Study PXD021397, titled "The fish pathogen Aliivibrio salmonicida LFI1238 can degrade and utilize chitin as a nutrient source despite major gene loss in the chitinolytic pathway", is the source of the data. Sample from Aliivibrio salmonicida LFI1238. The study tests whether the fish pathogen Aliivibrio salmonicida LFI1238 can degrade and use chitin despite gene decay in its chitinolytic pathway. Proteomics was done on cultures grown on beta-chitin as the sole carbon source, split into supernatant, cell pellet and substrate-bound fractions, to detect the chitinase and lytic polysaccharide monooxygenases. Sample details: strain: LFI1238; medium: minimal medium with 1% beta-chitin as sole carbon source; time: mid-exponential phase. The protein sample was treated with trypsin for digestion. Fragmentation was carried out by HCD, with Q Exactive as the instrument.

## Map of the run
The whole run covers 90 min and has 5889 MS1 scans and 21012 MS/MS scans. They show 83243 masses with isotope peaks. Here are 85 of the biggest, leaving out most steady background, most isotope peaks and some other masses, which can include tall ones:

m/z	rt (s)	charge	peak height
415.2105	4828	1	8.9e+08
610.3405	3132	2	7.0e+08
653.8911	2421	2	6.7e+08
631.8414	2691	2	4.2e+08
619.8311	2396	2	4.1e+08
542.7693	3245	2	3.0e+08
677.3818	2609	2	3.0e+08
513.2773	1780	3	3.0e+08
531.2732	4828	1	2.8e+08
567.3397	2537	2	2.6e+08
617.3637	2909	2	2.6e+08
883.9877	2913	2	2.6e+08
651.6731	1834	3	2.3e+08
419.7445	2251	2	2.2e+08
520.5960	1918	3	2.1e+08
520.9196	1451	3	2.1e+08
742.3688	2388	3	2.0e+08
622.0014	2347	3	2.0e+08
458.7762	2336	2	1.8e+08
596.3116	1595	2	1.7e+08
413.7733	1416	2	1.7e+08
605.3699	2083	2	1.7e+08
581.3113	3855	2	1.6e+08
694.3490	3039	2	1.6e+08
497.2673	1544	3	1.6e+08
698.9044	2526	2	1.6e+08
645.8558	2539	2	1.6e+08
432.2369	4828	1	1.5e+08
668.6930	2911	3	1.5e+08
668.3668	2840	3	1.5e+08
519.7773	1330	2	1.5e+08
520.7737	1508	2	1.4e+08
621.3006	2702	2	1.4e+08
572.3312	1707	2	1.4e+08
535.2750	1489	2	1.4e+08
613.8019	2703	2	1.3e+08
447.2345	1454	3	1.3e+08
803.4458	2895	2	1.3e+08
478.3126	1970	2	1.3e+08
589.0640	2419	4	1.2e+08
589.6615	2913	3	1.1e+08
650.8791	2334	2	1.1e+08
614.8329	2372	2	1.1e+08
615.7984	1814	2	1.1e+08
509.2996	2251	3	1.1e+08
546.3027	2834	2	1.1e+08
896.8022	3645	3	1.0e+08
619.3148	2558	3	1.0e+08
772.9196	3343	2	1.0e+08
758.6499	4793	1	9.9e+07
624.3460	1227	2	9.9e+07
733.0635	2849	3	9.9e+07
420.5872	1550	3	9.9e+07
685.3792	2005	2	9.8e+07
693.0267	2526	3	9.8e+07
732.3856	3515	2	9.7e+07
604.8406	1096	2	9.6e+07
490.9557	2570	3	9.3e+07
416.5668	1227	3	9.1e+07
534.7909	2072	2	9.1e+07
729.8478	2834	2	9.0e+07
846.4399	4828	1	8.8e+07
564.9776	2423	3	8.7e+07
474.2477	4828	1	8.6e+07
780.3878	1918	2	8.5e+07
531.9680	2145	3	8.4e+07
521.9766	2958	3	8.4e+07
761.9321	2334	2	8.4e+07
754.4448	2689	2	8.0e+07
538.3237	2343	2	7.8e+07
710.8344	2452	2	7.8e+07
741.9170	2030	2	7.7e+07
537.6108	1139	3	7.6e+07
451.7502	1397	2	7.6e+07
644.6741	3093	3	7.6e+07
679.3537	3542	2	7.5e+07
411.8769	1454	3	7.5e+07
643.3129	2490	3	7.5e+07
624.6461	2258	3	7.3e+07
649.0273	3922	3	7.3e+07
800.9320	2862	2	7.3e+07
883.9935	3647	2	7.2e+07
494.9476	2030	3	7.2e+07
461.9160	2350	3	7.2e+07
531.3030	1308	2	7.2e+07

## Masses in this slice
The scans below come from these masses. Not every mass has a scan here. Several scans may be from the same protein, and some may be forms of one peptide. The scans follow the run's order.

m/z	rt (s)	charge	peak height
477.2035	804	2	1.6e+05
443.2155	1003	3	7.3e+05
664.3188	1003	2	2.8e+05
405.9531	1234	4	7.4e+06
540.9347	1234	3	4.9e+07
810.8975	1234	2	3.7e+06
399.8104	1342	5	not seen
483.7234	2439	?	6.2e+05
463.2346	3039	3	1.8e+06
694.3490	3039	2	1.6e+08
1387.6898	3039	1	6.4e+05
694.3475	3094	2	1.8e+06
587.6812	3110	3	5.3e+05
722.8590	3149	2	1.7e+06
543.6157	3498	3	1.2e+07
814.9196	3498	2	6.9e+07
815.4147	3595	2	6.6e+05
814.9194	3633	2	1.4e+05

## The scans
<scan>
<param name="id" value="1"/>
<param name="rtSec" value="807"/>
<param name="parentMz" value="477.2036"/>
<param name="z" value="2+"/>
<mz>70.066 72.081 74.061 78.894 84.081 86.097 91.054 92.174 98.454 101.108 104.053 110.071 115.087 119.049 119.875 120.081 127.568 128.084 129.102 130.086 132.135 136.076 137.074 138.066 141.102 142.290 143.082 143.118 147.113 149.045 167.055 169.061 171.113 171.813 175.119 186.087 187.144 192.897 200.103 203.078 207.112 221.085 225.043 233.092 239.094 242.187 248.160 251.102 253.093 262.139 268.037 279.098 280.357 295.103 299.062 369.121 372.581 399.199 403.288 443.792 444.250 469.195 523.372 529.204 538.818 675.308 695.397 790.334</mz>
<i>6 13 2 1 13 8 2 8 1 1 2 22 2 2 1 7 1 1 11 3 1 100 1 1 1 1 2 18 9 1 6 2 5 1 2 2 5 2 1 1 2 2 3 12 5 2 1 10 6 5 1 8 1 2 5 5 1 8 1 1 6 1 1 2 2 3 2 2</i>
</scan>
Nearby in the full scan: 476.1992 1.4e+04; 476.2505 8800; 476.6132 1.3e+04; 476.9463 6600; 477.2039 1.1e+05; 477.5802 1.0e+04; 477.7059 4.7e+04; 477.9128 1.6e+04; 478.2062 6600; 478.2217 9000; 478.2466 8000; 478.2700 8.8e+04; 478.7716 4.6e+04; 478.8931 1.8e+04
Identified fragments:
m/z 147.113: y1 +K
m/z 262.139: y2 +D
m/z 399.199: y3 +H
m/z 675.308: y5 +FE
m/z 790.334: y6 +D
m/z 279.098: b2 +YD
m/z 129.102: y1-18
m/z 130.086: y1-17
m/z 251.102: a2
m/z 253.093: int. HD
m/z 529.204: int. DFEH
m/z 84.081: immonium K-17
m/z 101.108: immonium K
m/z 110.071: immonium H
m/z 120.081: immonium F
m/z 136.076: immonium Y
Best hit: YDFEHDK
P(correct): 0.99
Source protein: Extracellular protein (VSAL_II0252, B6EQM9)

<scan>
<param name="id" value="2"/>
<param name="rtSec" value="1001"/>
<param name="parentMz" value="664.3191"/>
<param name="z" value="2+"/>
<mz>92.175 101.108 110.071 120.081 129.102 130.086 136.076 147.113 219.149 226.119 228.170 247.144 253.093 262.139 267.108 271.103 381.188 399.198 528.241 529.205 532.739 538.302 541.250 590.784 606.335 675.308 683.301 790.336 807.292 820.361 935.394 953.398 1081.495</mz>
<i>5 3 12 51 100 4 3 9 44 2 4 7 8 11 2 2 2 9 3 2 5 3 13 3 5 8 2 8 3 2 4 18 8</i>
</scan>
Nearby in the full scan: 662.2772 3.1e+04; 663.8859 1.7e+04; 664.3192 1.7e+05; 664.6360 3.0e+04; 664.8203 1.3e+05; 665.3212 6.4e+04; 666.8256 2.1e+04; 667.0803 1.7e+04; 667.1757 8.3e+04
Compared with scan 1, the neutral mass is about 374.23 Da heavier. The peaks in common include that scan's y1, y2, y3, y5 and y6.
Identified fragments:
m/z 147.113: y1 +K
m/z 262.139: y2 +D
m/z 399.198: y3 +H
m/z 528.241: y4 +E
m/z 675.308: y5 +F
m/z 790.336: y6 +D
m/z 953.398: y7 +Y
m/z 1081.495: y8 +K
m/z 541.250: y8(2+)
m/z 590.784: y9(2+) +V
m/z 247.144: b2 +FV
m/z 538.302: b4 +KY
m/z 129.102: y1-18
m/z 130.086: y1-17
m/z 381.188: y3-18
m/z 935.394: y7-18
m/z 532.739: y8-17(2+)
m/z 219.149: a2
m/z 228.170: int. VK
m/z 253.093: int. HD
m/z 267.108: int. EH
m/z 529.205: int. DFEH
m/z 101.108: immonium K
m/z 110.071: immonium H
m/z 120.081: immonium F
m/z 136.076: immonium Y
Best hit: FVKYDFEHDK
P(correct): 0.99
Source protein: Extracellular protein (VSAL_II0252, B6EQM9)

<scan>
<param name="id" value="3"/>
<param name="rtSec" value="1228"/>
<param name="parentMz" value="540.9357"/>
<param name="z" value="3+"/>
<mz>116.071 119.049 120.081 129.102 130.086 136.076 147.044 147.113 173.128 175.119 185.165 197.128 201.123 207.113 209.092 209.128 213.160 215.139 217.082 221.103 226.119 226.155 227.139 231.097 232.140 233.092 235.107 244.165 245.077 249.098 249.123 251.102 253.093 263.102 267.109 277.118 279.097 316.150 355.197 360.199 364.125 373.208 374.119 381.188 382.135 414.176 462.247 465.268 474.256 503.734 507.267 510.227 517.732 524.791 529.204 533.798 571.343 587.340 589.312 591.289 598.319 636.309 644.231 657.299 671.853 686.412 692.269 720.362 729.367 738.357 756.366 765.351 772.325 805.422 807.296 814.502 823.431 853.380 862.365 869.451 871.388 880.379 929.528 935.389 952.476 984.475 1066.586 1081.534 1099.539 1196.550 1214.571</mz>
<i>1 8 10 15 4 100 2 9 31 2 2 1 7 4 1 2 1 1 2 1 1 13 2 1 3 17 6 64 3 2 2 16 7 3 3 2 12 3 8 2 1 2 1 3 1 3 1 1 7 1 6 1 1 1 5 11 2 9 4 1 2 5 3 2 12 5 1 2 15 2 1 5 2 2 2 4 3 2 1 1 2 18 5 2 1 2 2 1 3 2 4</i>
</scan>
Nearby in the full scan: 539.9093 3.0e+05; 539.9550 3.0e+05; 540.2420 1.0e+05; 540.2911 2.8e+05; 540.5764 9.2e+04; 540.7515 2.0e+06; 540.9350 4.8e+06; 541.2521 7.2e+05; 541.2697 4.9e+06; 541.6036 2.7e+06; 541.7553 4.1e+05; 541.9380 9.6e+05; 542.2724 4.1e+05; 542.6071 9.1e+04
Relative to scan 1, the neutral mass is about 667.39 Da heavier. Recurring here: that scan's b2 and y1. Shifted by that mass: that scan's y2 to 929.528 (y8 here), y3 to 1066.586 (y9 here).
Identified fragments:
m/z 147.113: y1 +K
m/z 244.165: y2 +P
m/z 373.208: y3 +E
m/z 474.256: y4 +T
m/z 587.340: y5 +L
m/z 686.412: y6 +V
m/z 814.502: y7 +K
m/z 929.528: y8 +D
m/z 465.268: y8(2+)
m/z 1066.586: y9 +H
m/z 533.798: y9(2+)
m/z 598.319: y10(2+) +E
m/z 671.853: y11(2+) +F
m/z 729.367: y12(2+) +D
m/z 279.097: b2 +YD
m/z 692.269: b5 +FEH
m/z 807.296: b6 +D
m/z 935.389: b7 +K
m/z 517.732: b8(2+) +V
m/z 129.102: y1-18
m/z 130.086: y1-17
m/z 226.155: y2-18
m/z 227.139: y2-17
m/z 355.197: y3-18
m/z 524.791: y9-18(2+)
m/z 589.312: y10-18(2+)
m/z 720.362: y12-18(2+)
m/z 251.102: a2
m/z 185.165: int. VL-28
m/z 197.128: int. LT-18
m/z 213.160: int. VL
m/z 215.139: int. LT
m/z 231.097: int. TE
m/z 235.107: int. DF-28
m/z 249.098: int. EH-18
m/z 249.123: int. FE-28
m/z 253.093: int. HD
m/z 263.102: int. DF
m/z 267.109: int. EH
m/z 277.118: int. FE
m/z 364.125: int. EHD-18
m/z 381.188: int. HDK
m/z 382.135: int. EHD
m/z 414.176: int. FEH
m/z 510.227: int. EHDK
m/z 529.204: int. DFEH
m/z 120.081: immonium F
m/z 136.076: immonium Y
Best hit: YDFEHDKVLTEPK
P(correct): 0.99
Source protein: Extracellular protein (VSAL_II0252, B6EQM9)
Looks chimeric with: SLDEEFQGR (2+, m/z 540.75): y1 175.119, b2 201.123, y2 232.140, b3 316.150, y3 360.199, y4 507.267, y5 636.309, y6 765.351, y7 880.379

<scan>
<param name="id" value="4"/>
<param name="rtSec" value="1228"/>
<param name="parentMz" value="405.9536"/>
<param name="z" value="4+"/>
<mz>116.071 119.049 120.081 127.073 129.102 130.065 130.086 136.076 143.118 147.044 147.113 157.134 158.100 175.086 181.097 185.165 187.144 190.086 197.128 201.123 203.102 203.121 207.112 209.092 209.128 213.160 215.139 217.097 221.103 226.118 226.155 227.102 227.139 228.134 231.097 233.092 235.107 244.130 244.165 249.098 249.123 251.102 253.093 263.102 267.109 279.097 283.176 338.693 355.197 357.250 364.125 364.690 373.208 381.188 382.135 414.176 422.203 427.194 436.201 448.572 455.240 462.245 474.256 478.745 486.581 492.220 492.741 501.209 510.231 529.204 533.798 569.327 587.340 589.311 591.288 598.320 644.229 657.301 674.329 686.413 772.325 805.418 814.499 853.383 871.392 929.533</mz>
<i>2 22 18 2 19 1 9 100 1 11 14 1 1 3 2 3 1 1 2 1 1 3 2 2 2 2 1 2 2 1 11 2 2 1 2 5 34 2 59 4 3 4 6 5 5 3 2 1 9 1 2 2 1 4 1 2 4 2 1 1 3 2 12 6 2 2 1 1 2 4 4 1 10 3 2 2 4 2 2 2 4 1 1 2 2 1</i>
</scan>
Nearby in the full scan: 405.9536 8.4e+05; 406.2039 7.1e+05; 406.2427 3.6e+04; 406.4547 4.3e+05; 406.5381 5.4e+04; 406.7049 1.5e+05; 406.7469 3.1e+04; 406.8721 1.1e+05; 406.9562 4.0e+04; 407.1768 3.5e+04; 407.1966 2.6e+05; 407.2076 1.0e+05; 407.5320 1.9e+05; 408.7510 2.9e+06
The same neutral mass as scan 3, at another charge and at about the same time. Shared peaks include that scan's y3, y4, y5, y6, y7, y8, y9(2+) and y10(2+).
Identified fragments:
m/z 147.113: y1 +K
m/z 244.165: y2 +P
m/z 373.208: y3 +E
m/z 474.256: y4 +T
m/z 587.340: y5 +L
m/z 686.413: y6 +V
m/z 814.499: y7 +K
m/z 929.533: y8 +D
m/z 533.798: y9(2+) +H
m/z 598.320: y10(2+) +E
m/z 486.581: y12(3+) +DF
m/z 279.097: b2 +YD
m/z 129.102: y1-18
m/z 130.086: y1-17
m/z 226.155: y2-18
m/z 227.139: y2-17
m/z 355.197: y3-18
m/z 569.327: y5-18
m/z 589.311: y10-18(2+)
m/z 251.102: a2
m/z 185.165: int. VL-28
m/z 187.144: int. LT-28
m/z 197.128: int. LT-18
m/z 203.102: int. TE-28
m/z 209.092: int. EP-18
m/z 213.160: int. VL
m/z 215.139: int. LT
m/z 227.102: int. EP
m/z 231.097: int. TE
m/z 235.107: int. DF-28
m/z 244.130: int. DK
m/z 249.098: int. EH-18
m/z 253.093: int. HD
m/z 263.102: int. DF
m/z 267.109: int. EH
m/z 364.125: int. EHD-18
m/z 381.188: int. HDK
m/z 382.135: int. EHD
m/z 414.176: int. FEH
m/z 510.231: int. EHDK
m/z 529.204: int. DFEH
m/z 120.081: immonium F
m/z 136.076: immonium Y
Best hit: YDFEHDKVLTEPK
P(correct): 0.99
Source protein: Extracellular protein (VSAL_II0252, B6EQM9)

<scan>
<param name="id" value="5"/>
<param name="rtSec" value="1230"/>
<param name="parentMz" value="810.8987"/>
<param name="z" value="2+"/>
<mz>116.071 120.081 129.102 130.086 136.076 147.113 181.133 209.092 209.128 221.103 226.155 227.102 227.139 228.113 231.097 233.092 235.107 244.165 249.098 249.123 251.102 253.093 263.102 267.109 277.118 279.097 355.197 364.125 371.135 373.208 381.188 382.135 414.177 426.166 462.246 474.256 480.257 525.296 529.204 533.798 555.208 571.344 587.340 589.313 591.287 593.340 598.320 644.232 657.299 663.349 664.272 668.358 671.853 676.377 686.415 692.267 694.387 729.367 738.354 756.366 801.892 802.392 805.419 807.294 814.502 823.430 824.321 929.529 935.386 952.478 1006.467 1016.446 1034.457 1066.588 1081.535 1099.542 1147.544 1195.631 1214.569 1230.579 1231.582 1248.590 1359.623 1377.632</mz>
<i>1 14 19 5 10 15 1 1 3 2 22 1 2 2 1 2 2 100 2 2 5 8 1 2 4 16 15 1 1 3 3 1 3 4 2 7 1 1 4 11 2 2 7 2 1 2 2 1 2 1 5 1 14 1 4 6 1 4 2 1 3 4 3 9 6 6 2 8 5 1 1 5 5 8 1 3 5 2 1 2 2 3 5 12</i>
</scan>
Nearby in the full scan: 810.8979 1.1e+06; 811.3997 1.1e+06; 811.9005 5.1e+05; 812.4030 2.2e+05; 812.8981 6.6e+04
The same neutral mass as scan 3, in a different charge state and at about the same time. Recurring here: that scan's y5, y7, y8, y9, y9(2+), y10(2+), y11(2+) and y12(2+).
Identified fragments:
m/z 147.113: y1 +K
m/z 244.165: y2 +P
m/z 373.208: y3 +E
m/z 474.256: y4 +T
m/z 587.340: y5 +L
m/z 814.502: y7 +KV
m/z 929.529: y8 +D
m/z 1066.588: y9 +H
m/z 533.798: y9(2+)
m/z 1195.631: y10 +E
m/z 598.320: y10(2+)
m/z 671.853: y11(2+) +F
m/z 729.367: y12(2+) +D
m/z 279.097: b2 +YD
m/z 426.166: b3 +F
m/z 555.208: b4 +E
m/z 692.267: b5 +H
m/z 807.294: b6 +D
m/z 935.386: b7 +K
m/z 1034.457: b8 +V
m/z 1147.544: b9 +L
m/z 1248.590: b10 +T
m/z 1377.632: b11 +E
m/z 129.102: y1-18
m/z 130.086: y1-17
m/z 226.155: y2-18
m/z 227.139: y2-17
m/z 355.197: y3-18
m/z 589.313: y10-18(2+)
m/z 1016.446: b8-18
m/z 1230.579: b10-18
m/z 1359.623: b11-18
m/z 251.102: a2
m/z 664.272: a5
m/z 1006.467: a8
m/z 801.892: p-18(2+)
m/z 802.392: p-17(2+)
m/z 209.092: int. EP-18
m/z 227.102: int. EP
m/z 231.097: int. TE
m/z 235.107: int. DF-28
m/z 249.098: int. EH-18
m/z 249.123: int. FE-28
m/z 253.093: int. HD
m/z 263.102: int. DF
m/z 267.109: int. EH
m/z 277.118: int. FE
m/z 364.125: int. EHD-18
m/z 381.188: int. HDK
m/z 382.135: int. EHD
m/z 414.177: int. FEH
m/z 480.257: int. HDKV
m/z 529.204: int. DFEH
m/z 120.081: immonium F
m/z 136.076: immonium Y
m/z 1231.582: b10-18 isotope
Best hit: YDFEHDKVLTEPK
P(correct): 0.99
Source protein: Extracellular protein (VSAL_II0252, B6EQM9)

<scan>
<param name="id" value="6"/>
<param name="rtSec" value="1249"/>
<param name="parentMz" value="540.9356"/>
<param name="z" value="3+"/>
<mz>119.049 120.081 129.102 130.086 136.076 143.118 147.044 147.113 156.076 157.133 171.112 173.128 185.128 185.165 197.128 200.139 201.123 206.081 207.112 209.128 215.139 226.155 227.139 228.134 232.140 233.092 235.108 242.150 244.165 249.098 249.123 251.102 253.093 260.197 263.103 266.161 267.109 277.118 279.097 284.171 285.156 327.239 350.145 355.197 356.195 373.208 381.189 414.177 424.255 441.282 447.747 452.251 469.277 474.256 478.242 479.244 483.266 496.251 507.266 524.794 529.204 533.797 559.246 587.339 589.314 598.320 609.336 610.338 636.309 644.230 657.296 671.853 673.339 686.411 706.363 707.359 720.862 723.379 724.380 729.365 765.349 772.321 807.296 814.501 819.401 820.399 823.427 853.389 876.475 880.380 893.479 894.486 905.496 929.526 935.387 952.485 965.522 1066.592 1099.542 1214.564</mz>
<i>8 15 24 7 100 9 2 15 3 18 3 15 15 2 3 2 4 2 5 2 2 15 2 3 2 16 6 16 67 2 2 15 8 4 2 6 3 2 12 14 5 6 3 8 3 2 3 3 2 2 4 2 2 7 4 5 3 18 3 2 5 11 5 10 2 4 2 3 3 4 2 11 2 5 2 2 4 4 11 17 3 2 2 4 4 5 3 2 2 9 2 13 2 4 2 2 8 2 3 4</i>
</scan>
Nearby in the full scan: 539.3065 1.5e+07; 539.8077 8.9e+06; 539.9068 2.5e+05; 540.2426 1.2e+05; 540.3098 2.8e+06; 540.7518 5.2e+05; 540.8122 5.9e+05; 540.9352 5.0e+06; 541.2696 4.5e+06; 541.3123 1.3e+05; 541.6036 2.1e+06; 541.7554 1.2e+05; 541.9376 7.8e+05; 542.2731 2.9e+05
Same precursor as scan 3 and at about the same time. Recurring here: that scan's y6, y7, y8, y9, y9(2+), y10(2+), y11(2+) and y12(2+).
Identified fragments:
m/z 147.113: y1 +K
m/z 244.165: y2 +P
m/z 373.208: y3 +E
m/z 474.256: y4 +T
m/z 587.339: y5 +L
m/z 686.411: y6 +V
m/z 814.501: y7 +K
m/z 929.526: y8 +D
m/z 1066.592: y9 +H
m/z 533.797: y9(2+)
m/z 598.320: y10(2+) +E
m/z 671.853: y11(2+) +F
m/z 729.365: y12(2+) +D
m/z 279.097: b2 +YD
m/z 807.296: b6
m/z 935.387: b7 +K
m/z 129.102: y1-18
m/z 130.086: y1-17
m/z 226.155: y2-18
m/z 227.139: y2-17
m/z 355.197: y3-18
m/z 524.794: y9-18(2+)
m/z 589.314: y10-18(2+)
m/z 251.102: a2
m/z 197.128: int. LT-18
m/z 215.139: int. LT
m/z 235.108: int. DF-28
m/z 249.098: int. EH-18
m/z 249.123: int. FE-28
m/z 253.093: int. HD
m/z 263.103: int. DF
m/z 267.109: int. EH
m/z 277.118: int. FE
m/z 381.189: int. HDK
m/z 414.177: int. FEH
m/z 529.204: int. DFEH
m/z 120.081: immonium F
m/z 136.076: immonium Y
Best hit: YDFEHDKVLTEPK
P(correct): 0.99
Source protein: Extracellular protein (VSAL_II0252, B6EQM9)
Looks chimeric with: SLDEEFQGR (2+, m/z 540.75): b2 201.123, y2 232.140, y4 507.266, y5 636.309, y6 765.349, y7 880.380

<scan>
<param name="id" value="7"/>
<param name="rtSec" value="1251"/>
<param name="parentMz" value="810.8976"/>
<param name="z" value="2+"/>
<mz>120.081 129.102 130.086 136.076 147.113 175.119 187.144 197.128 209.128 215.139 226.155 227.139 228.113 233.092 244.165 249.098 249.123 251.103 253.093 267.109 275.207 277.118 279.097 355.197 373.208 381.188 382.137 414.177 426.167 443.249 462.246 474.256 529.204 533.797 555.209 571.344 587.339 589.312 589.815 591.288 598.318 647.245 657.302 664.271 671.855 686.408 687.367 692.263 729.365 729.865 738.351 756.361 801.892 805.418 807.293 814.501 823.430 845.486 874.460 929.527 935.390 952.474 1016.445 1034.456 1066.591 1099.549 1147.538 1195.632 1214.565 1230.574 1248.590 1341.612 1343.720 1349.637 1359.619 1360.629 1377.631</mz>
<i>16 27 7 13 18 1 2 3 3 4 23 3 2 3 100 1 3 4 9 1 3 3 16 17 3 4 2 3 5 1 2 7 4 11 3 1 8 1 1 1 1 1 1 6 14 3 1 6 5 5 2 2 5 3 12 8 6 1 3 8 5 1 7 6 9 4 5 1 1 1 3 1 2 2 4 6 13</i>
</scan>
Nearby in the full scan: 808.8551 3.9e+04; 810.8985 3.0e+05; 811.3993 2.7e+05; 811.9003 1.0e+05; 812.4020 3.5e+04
The same precursor as scan 5 and at about the same time. Shared peaks include that scan's y7, y8, y9, y9(2+), y10, y10(2+), y11(2+) and y12(2+).
Identified fragments:
m/z 147.113: y1 +K
m/z 244.165: y2 +P
m/z 373.208: y3 +E
m/z 474.256: y4 +T
m/z 587.339: y5 +L
m/z 686.408: y6 +V
m/z 814.501: y7 +K
m/z 929.527: y8 +D
m/z 1066.591: y9 +H
m/z 533.797: y9(2+)
m/z 1195.632: y10 +E
m/z 598.318: y10(2+)
m/z 671.855: y11(2+) +F
m/z 729.365: y12(2+) +D
m/z 279.097: b2 +YD
m/z 426.167: b3 +F
m/z 555.209: b4 +E
m/z 692.263: b5 +H
m/z 807.293: b6 +D
m/z 935.390: b7 +K
m/z 1034.456: b8 +V
m/z 1147.538: b9 +L
m/z 1248.590: b10 +T
m/z 1377.631: b11 +E
m/z 129.102: y1-18
m/z 130.086: y1-17
m/z 226.155: y2-18
m/z 227.139: y2-17
m/z 355.197: y3-18
m/z 589.312: y10-18(2+)
m/z 1016.445: b8-18
m/z 1230.574: b10-18
m/z 1359.619: b11-18
m/z 251.103: a2
m/z 664.271: a5
m/z 1349.637: a11
m/z 801.892: p-18(2+)
m/z 187.144: int. LT-28
m/z 197.128: int. LT-18
m/z 215.139: int. LT
m/z 249.098: int. EH-18
m/z 249.123: int. FE-28
m/z 253.093: int. HD
m/z 267.109: int. EH
m/z 277.118: int. FE
m/z 381.188: int. HDK
m/z 382.137: int. EHD
m/z 414.177: int. FEH
m/z 443.249: int. VLTE
m/z 529.204: int. DFEH
m/z 120.081: immonium F
m/z 136.076: immonium Y
m/z 589.815: y10-18(2+) isotope
m/z 729.865: y12(2+) isotope
m/z 1360.629: b11-18 isotope
Best hit: YDFEHDKVLTEPK
P(correct): 0.99
Source protein: Extracellular protein (VSAL_II0252, B6EQM9)

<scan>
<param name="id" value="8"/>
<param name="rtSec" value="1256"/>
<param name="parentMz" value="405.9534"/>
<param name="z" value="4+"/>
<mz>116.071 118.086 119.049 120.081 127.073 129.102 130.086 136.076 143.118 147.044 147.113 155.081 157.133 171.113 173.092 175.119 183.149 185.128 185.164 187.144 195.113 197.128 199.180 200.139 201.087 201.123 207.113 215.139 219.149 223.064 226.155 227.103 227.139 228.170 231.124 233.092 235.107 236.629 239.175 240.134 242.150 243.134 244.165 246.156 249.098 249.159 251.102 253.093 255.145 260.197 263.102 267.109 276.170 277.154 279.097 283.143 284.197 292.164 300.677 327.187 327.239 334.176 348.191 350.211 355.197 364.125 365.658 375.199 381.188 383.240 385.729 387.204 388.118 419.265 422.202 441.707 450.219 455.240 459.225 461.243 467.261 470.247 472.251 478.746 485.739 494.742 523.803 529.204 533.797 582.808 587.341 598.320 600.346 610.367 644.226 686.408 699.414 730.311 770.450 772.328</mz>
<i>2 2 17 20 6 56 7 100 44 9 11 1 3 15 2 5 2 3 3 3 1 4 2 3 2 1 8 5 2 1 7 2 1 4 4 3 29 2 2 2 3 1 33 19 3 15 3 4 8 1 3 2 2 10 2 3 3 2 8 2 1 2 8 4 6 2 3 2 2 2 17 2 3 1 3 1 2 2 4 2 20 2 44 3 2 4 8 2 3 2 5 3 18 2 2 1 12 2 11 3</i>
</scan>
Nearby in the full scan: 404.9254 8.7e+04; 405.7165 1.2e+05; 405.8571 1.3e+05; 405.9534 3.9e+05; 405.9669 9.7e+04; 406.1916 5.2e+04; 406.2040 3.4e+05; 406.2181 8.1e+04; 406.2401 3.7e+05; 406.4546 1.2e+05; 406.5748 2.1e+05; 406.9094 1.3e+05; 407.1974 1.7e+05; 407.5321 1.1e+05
Same neutral mass as scan 6, in a different charge state and at about the same time. Shared peaks include scan 6's b2, y1, y2, y5, y6, y9(2+) and y10(2+).
Identified fragments:
m/z 147.113: y1 +K
m/z 244.165: y2 +P
m/z 587.341: y5 +LTE
m/z 686.408: y6 +V
m/z 533.797: y9(2+) +HDK
m/z 598.320: y10(2+) +E
m/z 279.097: b2 +YD
m/z 129.102: y1-18
m/z 130.086: y1-17
m/z 226.155: y2-18
m/z 227.139: y2-17
m/z 355.197: y3-18
m/z 251.102: a2
m/z 381.188: int. HDK
m/z 529.204: int. DFEH
m/z 120.081: immonium F
m/z 136.076: immonium Y
Best hit: YDFEHDKVLTEPK
P(correct): 0.99
Source protein: Extracellular protein (VSAL_II0252, B6EQM9)
Looks chimeric with: GLLYAVKPEAR (3+, m/z 406.24): b2 171.113, y1 175.119, y2 246.156, b3 284.197, y3 375.199, y4 472.251, y5 600.346, y6 699.414, y7 770.450

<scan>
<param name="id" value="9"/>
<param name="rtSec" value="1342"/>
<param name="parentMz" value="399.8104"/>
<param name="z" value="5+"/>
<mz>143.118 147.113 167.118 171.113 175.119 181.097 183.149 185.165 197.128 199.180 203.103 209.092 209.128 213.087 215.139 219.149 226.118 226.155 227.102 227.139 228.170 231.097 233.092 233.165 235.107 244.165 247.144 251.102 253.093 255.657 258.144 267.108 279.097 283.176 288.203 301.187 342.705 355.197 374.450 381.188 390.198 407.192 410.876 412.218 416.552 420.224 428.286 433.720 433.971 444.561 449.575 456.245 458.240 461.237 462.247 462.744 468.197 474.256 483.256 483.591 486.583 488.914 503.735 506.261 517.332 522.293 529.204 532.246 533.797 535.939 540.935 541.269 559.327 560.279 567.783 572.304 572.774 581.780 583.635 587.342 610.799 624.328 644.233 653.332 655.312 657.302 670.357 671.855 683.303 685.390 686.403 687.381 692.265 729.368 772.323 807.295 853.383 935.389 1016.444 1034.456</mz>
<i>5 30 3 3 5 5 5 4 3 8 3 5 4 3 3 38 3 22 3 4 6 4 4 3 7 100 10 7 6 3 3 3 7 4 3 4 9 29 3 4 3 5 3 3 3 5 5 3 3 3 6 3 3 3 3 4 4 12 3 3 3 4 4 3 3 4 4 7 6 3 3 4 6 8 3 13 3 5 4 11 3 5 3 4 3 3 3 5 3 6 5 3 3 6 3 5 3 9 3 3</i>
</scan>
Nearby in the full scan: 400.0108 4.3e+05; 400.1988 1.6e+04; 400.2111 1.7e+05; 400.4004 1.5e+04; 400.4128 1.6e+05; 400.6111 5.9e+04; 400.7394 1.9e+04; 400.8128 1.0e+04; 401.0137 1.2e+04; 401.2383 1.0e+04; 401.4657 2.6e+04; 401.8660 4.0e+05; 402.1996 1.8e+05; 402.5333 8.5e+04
Against scan 4, this peptide measures about 374.23 Da heavier. The peaks in common include scan 4's y1, y2, y4, y5, y6, y9(2+) and y12(3+). Moved by the same mass: that scan's b2 to 653.332 (b5 here).
Identified fragments:
m/z 147.113: y1 +K
m/z 244.165: y2 +P
m/z 474.256: y4 +TE
m/z 587.342: y5 +L
m/z 686.403: y6 +V
m/z 533.797: y9(2+) +HDK
m/z 671.855: y11(2+) +FE
m/z 729.368: y12(2+) +D
m/z 486.583: y12(3+)
m/z 540.935: y13(3+) +Y
m/z 583.635: y14(3+) +K
m/z 247.144: b2 +FV
m/z 653.332: b5 +KYD
m/z 655.312: b10(2+)
m/z 226.155: y2-18
m/z 227.139: y2-17
m/z 355.197: y3-18
m/z 456.245: y4-18
m/z 219.149: a2
m/z 197.128: int. LT-18
m/z 203.103: int. TE-28
m/z 209.092: int. EP-18
m/z 213.087: int. TE-18
m/z 215.139: int. LT
m/z 227.102: int. EP
m/z 228.170: int. VK
m/z 231.097: int. TE
m/z 251.102: int. YD-28
m/z 253.093: int. HD
m/z 267.108: int. EH
m/z 279.097: int. YD
m/z 381.188: int. HDK
m/z 407.192: int. KYD
m/z 506.261: int. VKYD
m/z 529.204: int. DFEH
m/z 541.269: y13(3+) isotope
Best hit: FVKYDFEHDKVLTEPK
P(correct): 0.99
Source protein: Extracellular protein (VSAL_II0252, B6EQM9)

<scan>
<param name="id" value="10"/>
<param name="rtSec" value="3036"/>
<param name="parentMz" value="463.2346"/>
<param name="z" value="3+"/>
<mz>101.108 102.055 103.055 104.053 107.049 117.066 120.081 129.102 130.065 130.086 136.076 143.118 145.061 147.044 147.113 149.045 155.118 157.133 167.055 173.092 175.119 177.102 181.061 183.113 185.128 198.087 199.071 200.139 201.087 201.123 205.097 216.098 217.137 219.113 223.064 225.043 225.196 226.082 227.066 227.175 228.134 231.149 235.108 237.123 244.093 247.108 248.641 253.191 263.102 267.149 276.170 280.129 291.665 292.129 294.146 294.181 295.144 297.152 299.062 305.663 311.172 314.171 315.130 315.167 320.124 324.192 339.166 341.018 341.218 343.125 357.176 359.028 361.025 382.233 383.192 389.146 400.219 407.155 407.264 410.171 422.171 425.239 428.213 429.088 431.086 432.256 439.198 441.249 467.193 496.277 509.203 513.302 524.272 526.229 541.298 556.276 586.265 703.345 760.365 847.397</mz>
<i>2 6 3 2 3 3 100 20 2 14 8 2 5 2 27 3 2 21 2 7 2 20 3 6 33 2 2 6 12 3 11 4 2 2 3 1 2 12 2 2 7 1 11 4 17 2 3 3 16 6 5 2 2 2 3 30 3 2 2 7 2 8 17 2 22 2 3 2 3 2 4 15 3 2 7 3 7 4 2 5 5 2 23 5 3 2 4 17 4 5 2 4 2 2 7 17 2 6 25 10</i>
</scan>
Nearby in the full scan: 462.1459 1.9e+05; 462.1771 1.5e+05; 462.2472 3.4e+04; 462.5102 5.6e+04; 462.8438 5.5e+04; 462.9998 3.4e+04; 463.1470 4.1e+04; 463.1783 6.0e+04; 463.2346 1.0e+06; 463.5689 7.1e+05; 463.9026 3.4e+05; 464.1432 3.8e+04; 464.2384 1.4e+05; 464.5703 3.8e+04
Identified fragments:
m/z 147.113: y1 +K
m/z 294.181: y2 +F
m/z 441.249: y3 +F
m/z 556.276: y4 +D
m/z 703.345: y5 +F
m/z 760.365: y6 +G
m/z 847.397: y7 +S
m/z 185.128: b2 +LA
m/z 314.171: b3 +E
m/z 428.213: b4 +N
m/z 541.298: b5 +L
m/z 129.102: y1-18
m/z 130.086: y1-17
m/z 276.170: y2-18
m/z 524.272: b5-17
m/z 157.133: a2
m/z 400.219: a4
m/z 513.302: a5
m/z 117.066: int. SG-28
m/z 145.061: int. SG
m/z 173.092: int. AE-28
m/z 177.102: int. GF-28
m/z 183.113: int. LS-18
m/z 200.139: int. NL-28
m/z 201.087: int. AE
m/z 201.123: int. LS
m/z 205.097: int. GF
m/z 216.098: int. EN-28
m/z 226.082: int. EN-18
m/z 228.134: int. NL
m/z 235.108: int. FD-28
m/z 244.093: int. EN
m/z 263.102: int. FD
m/z 267.149: int. FF-28
m/z 292.129: int. SGF
m/z 295.144: int. FF
m/z 315.130: int. AEN
m/z 315.167: int. NLS
m/z 320.124: int. GFD
m/z 339.166: int. ENL-18
m/z 357.176: int. ENL
m/z 407.155: int. SGFD
m/z 410.171: int. FDF
m/z 467.193: int. GFDF
m/z 101.108: immonium K
m/z 102.055: immonium E
m/z 120.081: immonium F
Best hit: LAENLSGFDFFK
P(correct): 0.99
Source protein: Extracellular protein (VSAL_II0252, B6EQM9)

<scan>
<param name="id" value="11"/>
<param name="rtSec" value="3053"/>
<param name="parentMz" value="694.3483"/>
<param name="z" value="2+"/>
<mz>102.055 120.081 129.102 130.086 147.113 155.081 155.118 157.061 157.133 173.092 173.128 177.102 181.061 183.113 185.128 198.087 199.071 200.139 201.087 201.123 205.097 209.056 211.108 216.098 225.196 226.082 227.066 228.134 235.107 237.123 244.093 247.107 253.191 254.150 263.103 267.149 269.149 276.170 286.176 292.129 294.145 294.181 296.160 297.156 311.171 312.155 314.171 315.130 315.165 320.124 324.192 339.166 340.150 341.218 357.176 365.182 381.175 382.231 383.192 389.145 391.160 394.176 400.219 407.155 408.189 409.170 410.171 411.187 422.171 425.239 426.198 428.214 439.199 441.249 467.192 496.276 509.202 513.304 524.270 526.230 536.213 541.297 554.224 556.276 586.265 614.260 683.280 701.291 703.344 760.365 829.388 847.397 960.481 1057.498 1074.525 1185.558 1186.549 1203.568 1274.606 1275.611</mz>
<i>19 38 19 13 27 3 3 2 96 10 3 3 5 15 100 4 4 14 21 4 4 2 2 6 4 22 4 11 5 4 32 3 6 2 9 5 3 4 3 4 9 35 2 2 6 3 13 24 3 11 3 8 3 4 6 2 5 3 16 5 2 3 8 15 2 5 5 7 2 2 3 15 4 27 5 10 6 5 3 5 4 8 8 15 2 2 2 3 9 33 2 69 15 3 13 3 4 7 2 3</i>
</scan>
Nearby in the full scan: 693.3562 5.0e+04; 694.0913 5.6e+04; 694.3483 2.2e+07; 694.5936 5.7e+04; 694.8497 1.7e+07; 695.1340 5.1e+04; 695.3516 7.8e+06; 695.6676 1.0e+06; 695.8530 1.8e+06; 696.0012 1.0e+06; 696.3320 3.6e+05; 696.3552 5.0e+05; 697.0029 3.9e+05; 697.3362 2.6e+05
The same neutral mass as scan 10, at another charge and at about the same time. Shared peaks include scan 10's b5, y1, y2, y3, y4, y5, y6 and y7.
Identified fragments:
m/z 147.113: y1 +K
m/z 294.181: y2 +F
m/z 441.249: y3 +F
m/z 556.276: y4 +D
m/z 703.344: y5 +F
m/z 760.365: y6 +G
m/z 847.397: y7 +S
m/z 960.481: y8 +L
m/z 1074.525: y9 +N
m/z 1203.568: y10 +E
m/z 1274.606: y11 +A
m/z 185.128: b2 +LA
m/z 314.171: b3 +E
m/z 428.214: b4 +N
m/z 541.297: b5 +L
m/z 129.102: y1-18
m/z 130.086: y1-17
m/z 276.170: y2-18
m/z 829.388: y7-18
m/z 1057.498: y9-17
m/z 1185.558: y10-18
m/z 1186.549: y10-17
m/z 296.160: b3-18
m/z 411.187: b4-17
m/z 524.270: b5-17
m/z 157.133: a2
m/z 286.176: a3
m/z 400.219: a4
m/z 513.304: a5
m/z 173.092: int. AE-28
m/z 173.128: int. LS-28
m/z 177.102: int. GF-28
m/z 183.113: int. LS-18
m/z 200.139: int. NL-28
m/z 201.087: int. AE
m/z 201.123: int. LS
m/z 205.097: int. GF
m/z 216.098: int. EN-28
m/z 226.082: int. EN-18
m/z 228.134: int. NL
m/z 235.107: int. FD-28
m/z 244.093: int. EN
m/z 263.103: int. FD
m/z 292.129: int. SGF
m/z 297.156: int. NLS-18
m/z 315.130: int. AEN
m/z 315.165: int. NLS
m/z 320.124: int. GFD
m/z 339.166: int. ENL-18
m/z 357.176: int. ENL
m/z 407.155: int. SGFD
m/z 410.171: int. FDF
m/z 467.192: int. GFDF
m/z 102.055: immonium E
m/z 120.081: immonium F
m/z 1275.611: y11 isotope
Best hit: LAENLSGFDFFK
P(correct): 0.99
Source protein: Extracellular protein (VSAL_II0252, B6EQM9)

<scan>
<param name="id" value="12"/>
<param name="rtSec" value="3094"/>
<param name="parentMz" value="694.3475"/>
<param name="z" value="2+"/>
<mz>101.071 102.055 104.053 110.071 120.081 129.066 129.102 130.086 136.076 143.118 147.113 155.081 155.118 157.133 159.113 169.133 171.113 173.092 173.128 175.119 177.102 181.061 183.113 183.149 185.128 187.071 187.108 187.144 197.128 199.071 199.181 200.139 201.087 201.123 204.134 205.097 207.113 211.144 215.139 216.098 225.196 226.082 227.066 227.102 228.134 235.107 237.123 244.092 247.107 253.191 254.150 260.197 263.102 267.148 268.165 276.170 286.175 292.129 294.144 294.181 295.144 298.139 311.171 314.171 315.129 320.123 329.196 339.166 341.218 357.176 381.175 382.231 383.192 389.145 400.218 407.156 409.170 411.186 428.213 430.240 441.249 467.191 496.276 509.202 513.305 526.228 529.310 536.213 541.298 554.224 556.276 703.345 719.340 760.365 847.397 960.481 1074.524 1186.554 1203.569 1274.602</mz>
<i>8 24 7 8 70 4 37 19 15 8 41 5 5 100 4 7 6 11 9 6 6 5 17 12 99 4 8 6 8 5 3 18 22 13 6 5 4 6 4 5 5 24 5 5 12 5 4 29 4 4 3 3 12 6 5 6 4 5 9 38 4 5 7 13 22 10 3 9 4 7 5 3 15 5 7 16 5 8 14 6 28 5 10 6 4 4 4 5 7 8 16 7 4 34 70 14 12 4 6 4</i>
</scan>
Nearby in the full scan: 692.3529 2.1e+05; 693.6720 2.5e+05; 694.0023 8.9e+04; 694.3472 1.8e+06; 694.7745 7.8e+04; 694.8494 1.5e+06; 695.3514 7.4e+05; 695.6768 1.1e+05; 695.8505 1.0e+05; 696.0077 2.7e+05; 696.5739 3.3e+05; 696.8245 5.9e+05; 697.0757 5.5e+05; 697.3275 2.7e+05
Same neutral mass as scan 10, in a different charge state. Recurring here: scan 10's b5, y1, y2, y3, y4, y5, y6 and y7.
Identified fragments:
m/z 147.113: y1 +K
m/z 294.181: y2 +F
m/z 441.249: y3 +F
m/z 556.276: y4 +D
m/z 703.345: y5 +F
m/z 760.365: y6 +G
m/z 847.397: y7 +S
m/z 960.481: y8 +L
m/z 1074.524: y9 +N
m/z 1203.569: y10 +E
m/z 1274.602: y11 +A
m/z 185.128: b2 +LA
m/z 314.171: b3 +E
m/z 428.213: b4 +N
m/z 541.298: b5 +L
m/z 129.102: y1-18
m/z 130.086: y1-17
m/z 276.170: y2-18
m/z 411.186: b4-17
m/z 157.133: a2
m/z 286.175: a3
m/z 400.218: a4
m/z 513.305: a5
m/z 173.092: int. AE-28
m/z 173.128: int. LS-28
m/z 177.102: int. GF-28
m/z 183.113: int. LS-18
m/z 200.139: int. NL-28
m/z 201.087: int. AE
m/z 201.123: int. LS
m/z 205.097: int. GF
m/z 216.098: int. EN-28
m/z 226.082: int. EN-18
m/z 228.134: int. NL
m/z 235.107: int. FD-28
m/z 244.092: int. EN
m/z 263.102: int. FD
m/z 267.148: int. FF-28
m/z 292.129: int. SGF
m/z 295.144: int. FF
m/z 315.129: int. AEN
m/z 320.123: int. GFD
m/z 339.166: int. ENL-18
m/z 357.176: int. ENL
m/z 407.156: int. SGFD
m/z 467.191: int. GFDF
m/z 102.055: immonium E
m/z 120.081: immonium F
Best hit: LAENLSGFDFFK
P(correct): 0.99
Source protein: Extracellular protein (VSAL_II0252, B6EQM9)

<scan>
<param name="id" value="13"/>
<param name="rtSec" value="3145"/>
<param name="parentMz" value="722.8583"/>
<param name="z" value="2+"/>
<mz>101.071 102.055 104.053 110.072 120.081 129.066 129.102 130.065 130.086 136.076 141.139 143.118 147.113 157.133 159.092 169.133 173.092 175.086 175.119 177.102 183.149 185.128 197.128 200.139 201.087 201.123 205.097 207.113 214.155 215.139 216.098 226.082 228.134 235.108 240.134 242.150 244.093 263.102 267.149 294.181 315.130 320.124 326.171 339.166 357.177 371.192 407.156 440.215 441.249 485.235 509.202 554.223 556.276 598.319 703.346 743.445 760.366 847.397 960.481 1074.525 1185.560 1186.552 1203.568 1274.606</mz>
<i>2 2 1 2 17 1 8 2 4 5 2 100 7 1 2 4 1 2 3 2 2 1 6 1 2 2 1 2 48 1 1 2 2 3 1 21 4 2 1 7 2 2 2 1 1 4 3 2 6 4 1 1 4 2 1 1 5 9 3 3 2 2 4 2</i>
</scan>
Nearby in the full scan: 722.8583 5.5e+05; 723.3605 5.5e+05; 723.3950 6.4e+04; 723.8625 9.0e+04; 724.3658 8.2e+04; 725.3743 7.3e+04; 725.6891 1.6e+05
Compared with scan 11, the neutral mass is about 57.02 Da heavier. The peaks in common include scan 11's y4, y5, y6, y7, y8, y9, y10 and y11. Moved by the same mass: scan 11's b2 to 242.150, b3 to 371.192, b4 to 485.235, b5 to 598.319.
Identified fragments:
m/z 147.113: y1 +K
m/z 294.181: y2 +F
m/z 441.249: y3 +F
m/z 556.276: y4 +D
m/z 703.346: y5 +F
m/z 760.366: y6 +G
m/z 847.397: y7 +S
m/z 960.481: y8 +L
m/z 1074.525: y9 +N
m/z 1203.568: y10 +E
m/z 1274.606: y11 +A
m/z 242.150: b2 +(+57.02)-LA
m/z 371.192: b3 +E
m/z 485.235: b4 +N
m/z 598.319: b5 +L
m/z 129.102: y1-18
m/z 130.086: y1-17
m/z 1185.560: y10-18
m/z 143.118: a1
m/z 214.155: a2
m/z 173.092: int. AE-28
m/z 177.102: int. GF-28
m/z 200.139: int. NL-28
m/z 201.087: int. AE
m/z 201.123: int. LS
m/z 205.097: int. GF
m/z 216.098: int. EN-28
m/z 226.082: int. EN-18
m/z 228.134: int. NL
m/z 235.108: int. FD-28
m/z 244.093: int. EN
m/z 263.102: int. FD
m/z 315.130: int. AEN
m/z 320.124: int. GFD
m/z 339.166: int. ENL-18
m/z 357.177: int. ENL
m/z 407.156: int. SGFD
m/z 102.055: immonium E
m/z 120.081: immonium F
Best hit: (+57.02)-LAENLSGFDFFK
P(correct): 0.85
Source protein: Extracellular protein (VSAL_II0252, B6EQM9)

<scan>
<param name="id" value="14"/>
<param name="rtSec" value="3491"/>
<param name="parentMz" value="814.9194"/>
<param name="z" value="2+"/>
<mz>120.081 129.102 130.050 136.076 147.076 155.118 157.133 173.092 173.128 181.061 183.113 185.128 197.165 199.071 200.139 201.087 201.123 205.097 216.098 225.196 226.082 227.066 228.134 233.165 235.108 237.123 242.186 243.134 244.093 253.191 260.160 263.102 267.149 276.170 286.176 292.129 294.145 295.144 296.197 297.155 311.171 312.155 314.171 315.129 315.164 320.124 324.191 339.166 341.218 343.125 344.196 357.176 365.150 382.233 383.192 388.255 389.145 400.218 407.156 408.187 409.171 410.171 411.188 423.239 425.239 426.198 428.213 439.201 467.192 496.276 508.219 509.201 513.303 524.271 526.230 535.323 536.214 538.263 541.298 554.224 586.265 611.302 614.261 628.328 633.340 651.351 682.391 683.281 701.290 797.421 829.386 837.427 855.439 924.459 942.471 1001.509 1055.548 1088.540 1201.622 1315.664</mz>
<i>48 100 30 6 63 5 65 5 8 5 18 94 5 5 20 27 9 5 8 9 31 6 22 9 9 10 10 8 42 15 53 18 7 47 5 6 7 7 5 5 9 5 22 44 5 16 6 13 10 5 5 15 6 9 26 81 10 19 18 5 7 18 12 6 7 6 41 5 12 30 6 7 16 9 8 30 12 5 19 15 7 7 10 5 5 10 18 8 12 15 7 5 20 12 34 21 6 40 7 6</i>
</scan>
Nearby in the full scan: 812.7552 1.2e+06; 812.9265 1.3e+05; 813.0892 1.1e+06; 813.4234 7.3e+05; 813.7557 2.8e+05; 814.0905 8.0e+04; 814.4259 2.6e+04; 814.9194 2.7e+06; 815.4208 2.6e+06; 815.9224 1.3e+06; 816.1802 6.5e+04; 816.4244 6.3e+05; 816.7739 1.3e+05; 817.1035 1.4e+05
Against scan 11, this peptide measures about 241.14 Da heavier. Shared peaks include that scan's b2, b3, b4 and b5. Moved by the same mass: scan 11's y1 to 388.255 (y3 here), y2 to 535.323 (y4 here), y3 to 682.391 (y5 here), y4 to 797.421 (y6 here), y6 to 1001.509 (y8 here).
Identified fragments:
m/z 147.076: y1 +Q
m/z 260.160: y2 +L
m/z 388.255: y3 +K
m/z 535.323: y4 +F
m/z 682.391: y5 +F
m/z 797.421: y6 +D
m/z 1001.509: y8 +GF
m/z 1088.540: y9 +S
m/z 1201.622: y10 +L
m/z 1315.664: y11 +N
m/z 185.128: b2 +LA
m/z 314.171: b3 +E
m/z 428.213: b4 +N
m/z 541.298: b5 +L
m/z 628.328: b6 +S
m/z 130.050: y1-17
m/z 243.134: y2-17
m/z 411.188: b4-17
m/z 524.271: b5-17
m/z 611.302: b6-17
m/z 157.133: a2
m/z 286.176: a3
m/z 400.218: a4
m/z 513.303: a5
m/z 173.092: int. AE-28
m/z 173.128: int. LS-28
m/z 183.113: int. LS-18
m/z 200.139: int. NL-28
m/z 201.087: int. AE
m/z 201.123: int. LS
m/z 205.097: int. GF
m/z 216.098: int. EN-28
m/z 226.082: int. EN-18
m/z 228.134: int. NL
m/z 235.108: int. FD-28
m/z 242.186: int. KL
m/z 244.093: int. EN
m/z 263.102: int. FD
m/z 267.149: int. FF-28
m/z 276.170: int. FK
m/z 292.129: int. SGF
m/z 295.144: int. FF
m/z 297.155: int. NLS-18
m/z 315.129: int. AEN
m/z 315.164: int. NLS
m/z 320.124: int. GFD
m/z 339.166: int. ENL-18
m/z 357.176: int. ENL
m/z 407.156: int. SGFD
m/z 410.171: int. FDF
m/z 423.239: int. FFK
m/z 467.192: int. GFDF
m/z 538.263: int. DFFK
m/z 120.081: immonium F
Best hit: LAENLSGFDFFKLQ
P(correct): 0.99
Source protein: Extracellular protein (VSAL_II0252, B6EQM9)

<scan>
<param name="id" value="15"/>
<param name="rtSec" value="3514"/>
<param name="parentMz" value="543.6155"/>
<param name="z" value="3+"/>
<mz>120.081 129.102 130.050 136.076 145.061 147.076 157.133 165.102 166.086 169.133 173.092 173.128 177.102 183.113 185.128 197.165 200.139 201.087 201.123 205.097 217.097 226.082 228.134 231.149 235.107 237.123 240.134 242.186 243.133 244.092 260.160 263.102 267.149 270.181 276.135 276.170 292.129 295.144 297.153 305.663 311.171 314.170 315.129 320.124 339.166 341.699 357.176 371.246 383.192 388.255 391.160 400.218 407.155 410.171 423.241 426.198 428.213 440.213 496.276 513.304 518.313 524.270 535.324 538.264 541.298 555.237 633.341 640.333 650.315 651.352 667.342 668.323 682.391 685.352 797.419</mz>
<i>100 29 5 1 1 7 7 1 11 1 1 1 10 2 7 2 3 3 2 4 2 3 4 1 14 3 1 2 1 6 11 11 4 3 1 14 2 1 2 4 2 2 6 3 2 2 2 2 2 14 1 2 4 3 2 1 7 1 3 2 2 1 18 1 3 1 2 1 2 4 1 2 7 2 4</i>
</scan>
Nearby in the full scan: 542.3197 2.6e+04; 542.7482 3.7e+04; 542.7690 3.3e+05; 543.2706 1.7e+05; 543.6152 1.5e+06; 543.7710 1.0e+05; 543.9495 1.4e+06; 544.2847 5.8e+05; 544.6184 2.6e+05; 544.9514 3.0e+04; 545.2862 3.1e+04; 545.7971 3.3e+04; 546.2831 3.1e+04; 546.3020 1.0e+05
The same neutral mass as scan 14, at another charge and at about the same time. Recurring here: that scan's b4, b5, y1, y2, y3, y4, y5 and y6.
Identified fragments:
m/z 147.076: y1 +Q
m/z 260.160: y2 +L
m/z 388.255: y3 +K
m/z 535.324: y4 +F
m/z 682.391: y5 +F
m/z 341.699: y5(2+)
m/z 797.419: y6 +D
m/z 185.128: b2 +LA
m/z 314.170: b3 +E
m/z 428.213: b4 +N
m/z 541.298: b5 +L
m/z 685.352: b7 +SG
m/z 130.050: y1-17
m/z 243.133: y2-17
m/z 524.270: b5-17
m/z 667.342: b7-18
m/z 668.323: b7-17
m/z 157.133: a2
m/z 400.218: a4
m/z 513.304: a5
m/z 145.061: int. SG
m/z 173.092: int. AE-28
m/z 173.128: int. LS-28
m/z 177.102: int. GF-28
m/z 183.113: int. LS-18
m/z 200.139: int. NL-28
m/z 201.087: int. AE
m/z 201.123: int. LS
m/z 205.097: int. GF
m/z 226.082: int. EN-18
m/z 228.134: int. NL
m/z 235.107: int. FD-28
m/z 242.186: int. KL
m/z 244.092: int. EN
m/z 263.102: int. FD
m/z 267.149: int. FF-28
m/z 276.170: int. FK
m/z 292.129: int. SGF
m/z 295.144: int. FF
m/z 315.129: int. AEN
m/z 320.124: int. GFD
m/z 339.166: int. ENL-18
m/z 357.176: int. ENL
m/z 407.155: int. SGFD
m/z 410.171: int. FDF
m/z 423.241: int. FFK
m/z 538.264: int. DFFK
m/z 120.081: immonium F
Best hit: LAENLSGFDFFKLQ
P(correct): 0.99
Source protein: Extracellular protein (VSAL_II0252, B6EQM9)

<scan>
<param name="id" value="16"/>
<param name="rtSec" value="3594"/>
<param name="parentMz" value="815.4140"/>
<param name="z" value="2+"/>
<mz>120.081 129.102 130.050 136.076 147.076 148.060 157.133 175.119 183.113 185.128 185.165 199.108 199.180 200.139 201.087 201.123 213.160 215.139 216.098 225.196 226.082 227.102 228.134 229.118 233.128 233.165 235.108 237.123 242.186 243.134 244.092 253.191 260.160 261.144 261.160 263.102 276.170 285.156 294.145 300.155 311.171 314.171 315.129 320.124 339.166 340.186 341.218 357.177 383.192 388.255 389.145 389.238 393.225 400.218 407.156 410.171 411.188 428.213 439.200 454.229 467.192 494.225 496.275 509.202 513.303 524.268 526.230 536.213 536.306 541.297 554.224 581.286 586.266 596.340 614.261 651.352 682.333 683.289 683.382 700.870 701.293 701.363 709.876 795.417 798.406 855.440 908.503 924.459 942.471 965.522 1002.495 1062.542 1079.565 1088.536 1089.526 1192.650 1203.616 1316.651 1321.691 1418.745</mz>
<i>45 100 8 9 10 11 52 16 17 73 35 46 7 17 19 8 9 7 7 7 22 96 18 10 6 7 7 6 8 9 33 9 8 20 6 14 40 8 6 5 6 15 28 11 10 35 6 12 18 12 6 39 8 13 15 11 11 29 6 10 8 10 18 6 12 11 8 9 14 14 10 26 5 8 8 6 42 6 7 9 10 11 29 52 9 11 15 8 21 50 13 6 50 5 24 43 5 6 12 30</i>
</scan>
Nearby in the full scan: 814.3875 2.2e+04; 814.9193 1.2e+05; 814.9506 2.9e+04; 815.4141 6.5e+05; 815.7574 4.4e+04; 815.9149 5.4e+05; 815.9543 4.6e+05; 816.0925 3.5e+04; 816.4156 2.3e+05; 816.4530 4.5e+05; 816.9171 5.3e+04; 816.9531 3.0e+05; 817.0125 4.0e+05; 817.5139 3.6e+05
Against scan 15, this peptide measures about 0.99 Da heavier. Recurring here: that scan's b2, b3, b4 and b5. Moved by the same mass: scan 15's y1 to 148.060, y2 to 261.144, y3 to 389.238, y4 to 536.306, y5 to 683.382.
Identified fragments:
m/z 148.060: y1 +Q(+0.98)
m/z 261.144: y2 +L
m/z 389.238: y3 +K
m/z 536.306: y4 +F
m/z 683.382: y5 +F
m/z 798.406: y6 +D
m/z 1002.495: y8 +GF
m/z 1089.526: y9 +S
m/z 1316.651: y11 +NL
m/z 185.128: b2 +LA
m/z 314.171: b3 +E
m/z 428.213: b4 +N
m/z 541.297: b5 +L
m/z 130.050: y1-18
m/z 243.134: y2-18
m/z 411.188: b4-17
m/z 524.268: b5-17
m/z 157.133: a2
m/z 400.218: a4
m/z 513.303: a5
m/z 315.129: int. AEN
m/z 320.124: int. GFD
m/z 339.166: int. ENL-18
m/z 357.177: int. ENL
m/z 407.156: int. SGFD
m/z 410.171: int. FDF
m/z 467.192: int. GFDF
m/z 120.081: immonium F
Best hit: LAENLSGFDFFKLQ(+0.98)
P(correct): 0.99
Source protein: Extracellular protein (VSAL_II0252, B6EQM9)

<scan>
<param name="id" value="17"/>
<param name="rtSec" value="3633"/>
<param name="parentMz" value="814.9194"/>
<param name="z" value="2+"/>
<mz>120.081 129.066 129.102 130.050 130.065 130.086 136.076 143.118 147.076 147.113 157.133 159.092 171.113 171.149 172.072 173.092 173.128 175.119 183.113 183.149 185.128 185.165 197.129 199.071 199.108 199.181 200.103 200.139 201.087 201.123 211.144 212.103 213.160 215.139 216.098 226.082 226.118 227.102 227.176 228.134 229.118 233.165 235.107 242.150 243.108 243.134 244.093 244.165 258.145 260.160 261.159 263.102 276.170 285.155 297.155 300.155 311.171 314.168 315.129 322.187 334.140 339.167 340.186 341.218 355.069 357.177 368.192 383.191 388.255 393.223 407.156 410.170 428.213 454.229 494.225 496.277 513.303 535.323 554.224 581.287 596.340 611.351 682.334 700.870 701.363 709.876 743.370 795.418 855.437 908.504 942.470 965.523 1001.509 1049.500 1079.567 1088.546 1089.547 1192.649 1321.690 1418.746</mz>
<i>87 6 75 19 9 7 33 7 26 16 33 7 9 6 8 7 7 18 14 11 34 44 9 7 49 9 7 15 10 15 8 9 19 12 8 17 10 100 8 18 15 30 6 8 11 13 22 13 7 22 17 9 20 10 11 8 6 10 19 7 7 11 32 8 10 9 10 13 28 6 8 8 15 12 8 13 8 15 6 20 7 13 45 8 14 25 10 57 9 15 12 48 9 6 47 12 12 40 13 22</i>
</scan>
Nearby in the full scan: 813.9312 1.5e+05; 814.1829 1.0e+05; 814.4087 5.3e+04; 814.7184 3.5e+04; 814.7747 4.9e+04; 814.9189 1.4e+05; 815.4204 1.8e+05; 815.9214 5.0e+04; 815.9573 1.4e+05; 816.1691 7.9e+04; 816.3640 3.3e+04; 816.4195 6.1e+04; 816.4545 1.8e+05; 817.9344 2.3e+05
Same precursor as scan 14, but 2 min later. The peaks in common include that scan's b3, b4, y1, y2, y3, y4, y8 and y9.
Identified fragments:
m/z 147.076: y1 +Q
m/z 260.160: y2 +L
m/z 388.255: y3 +K
m/z 535.323: y4 +F
m/z 1001.509: y8
m/z 1088.546: y9 +S
m/z 185.128: b2 +LA
m/z 314.168: b3 +E
m/z 428.213: b4 +N
m/z 129.066: y1-18
m/z 130.050: y1-17
m/z 242.150: y2-18
m/z 243.134: y2-17
m/z 157.133: a2
m/z 120.081: immonium F
m/z 1089.547: y9 isotope
Best hit: LAENLSGFDFFKLQ
P(correct): 0.99
Source protein: Extracellular protein (VSAL_II0252, B6EQM9)

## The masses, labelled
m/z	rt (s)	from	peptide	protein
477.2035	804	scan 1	YDFEHDK	Extracellular protein (B6EQM9)
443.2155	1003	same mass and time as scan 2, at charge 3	FVKYDFEHDK	Extracellular protein (B6EQM9)
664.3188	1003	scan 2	FVKYDFEHDK	Extracellular protein (B6EQM9)
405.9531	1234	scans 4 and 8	YDFEHDKVLTEPK	Extracellular protein (B6EQM9)
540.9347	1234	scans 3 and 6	YDFEHDKVLTEPK	Extracellular protein (B6EQM9)
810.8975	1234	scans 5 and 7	YDFEHDKVLTEPK	Extracellular protein (B6EQM9)
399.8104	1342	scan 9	FVKYDFEHDKVLTEPK	Extracellular protein (B6EQM9)
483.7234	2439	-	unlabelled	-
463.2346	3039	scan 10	LAENLSGFDFFK	Extracellular protein (B6EQM9)
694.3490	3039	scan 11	LAENLSGFDFFK	Extracellular protein (B6EQM9)
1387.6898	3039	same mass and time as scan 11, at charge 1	LAENLSGFDFFK	Extracellular protein (B6EQM9)
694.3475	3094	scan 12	LAENLSGFDFFK	Extracellular protein (B6EQM9)
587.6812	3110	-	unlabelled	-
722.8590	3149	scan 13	(+57.02)-LAENLSGFDFFK	Extracellular protein (B6EQM9)
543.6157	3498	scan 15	LAENLSGFDFFKLQ	Extracellular protein (B6EQM9)
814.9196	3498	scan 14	LAENLSGFDFFKLQ	Extracellular protein (B6EQM9)
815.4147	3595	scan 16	LAENLSGFDFFKLQ(+0.98)	Extracellular protein (B6EQM9)
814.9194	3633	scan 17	LAENLSGFDFFKLQ	Extracellular protein (B6EQM9)

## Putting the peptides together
- Scans 1, 2, 3, 4, 5, 6, 7, 8, 9, 10, 11, 12, 13, 14, 15, 16 and 17: 6 peptides of Extracellular protein (VSAL_II0252, B6EQM9). These scans cover residues 405-434 of its 434 residues.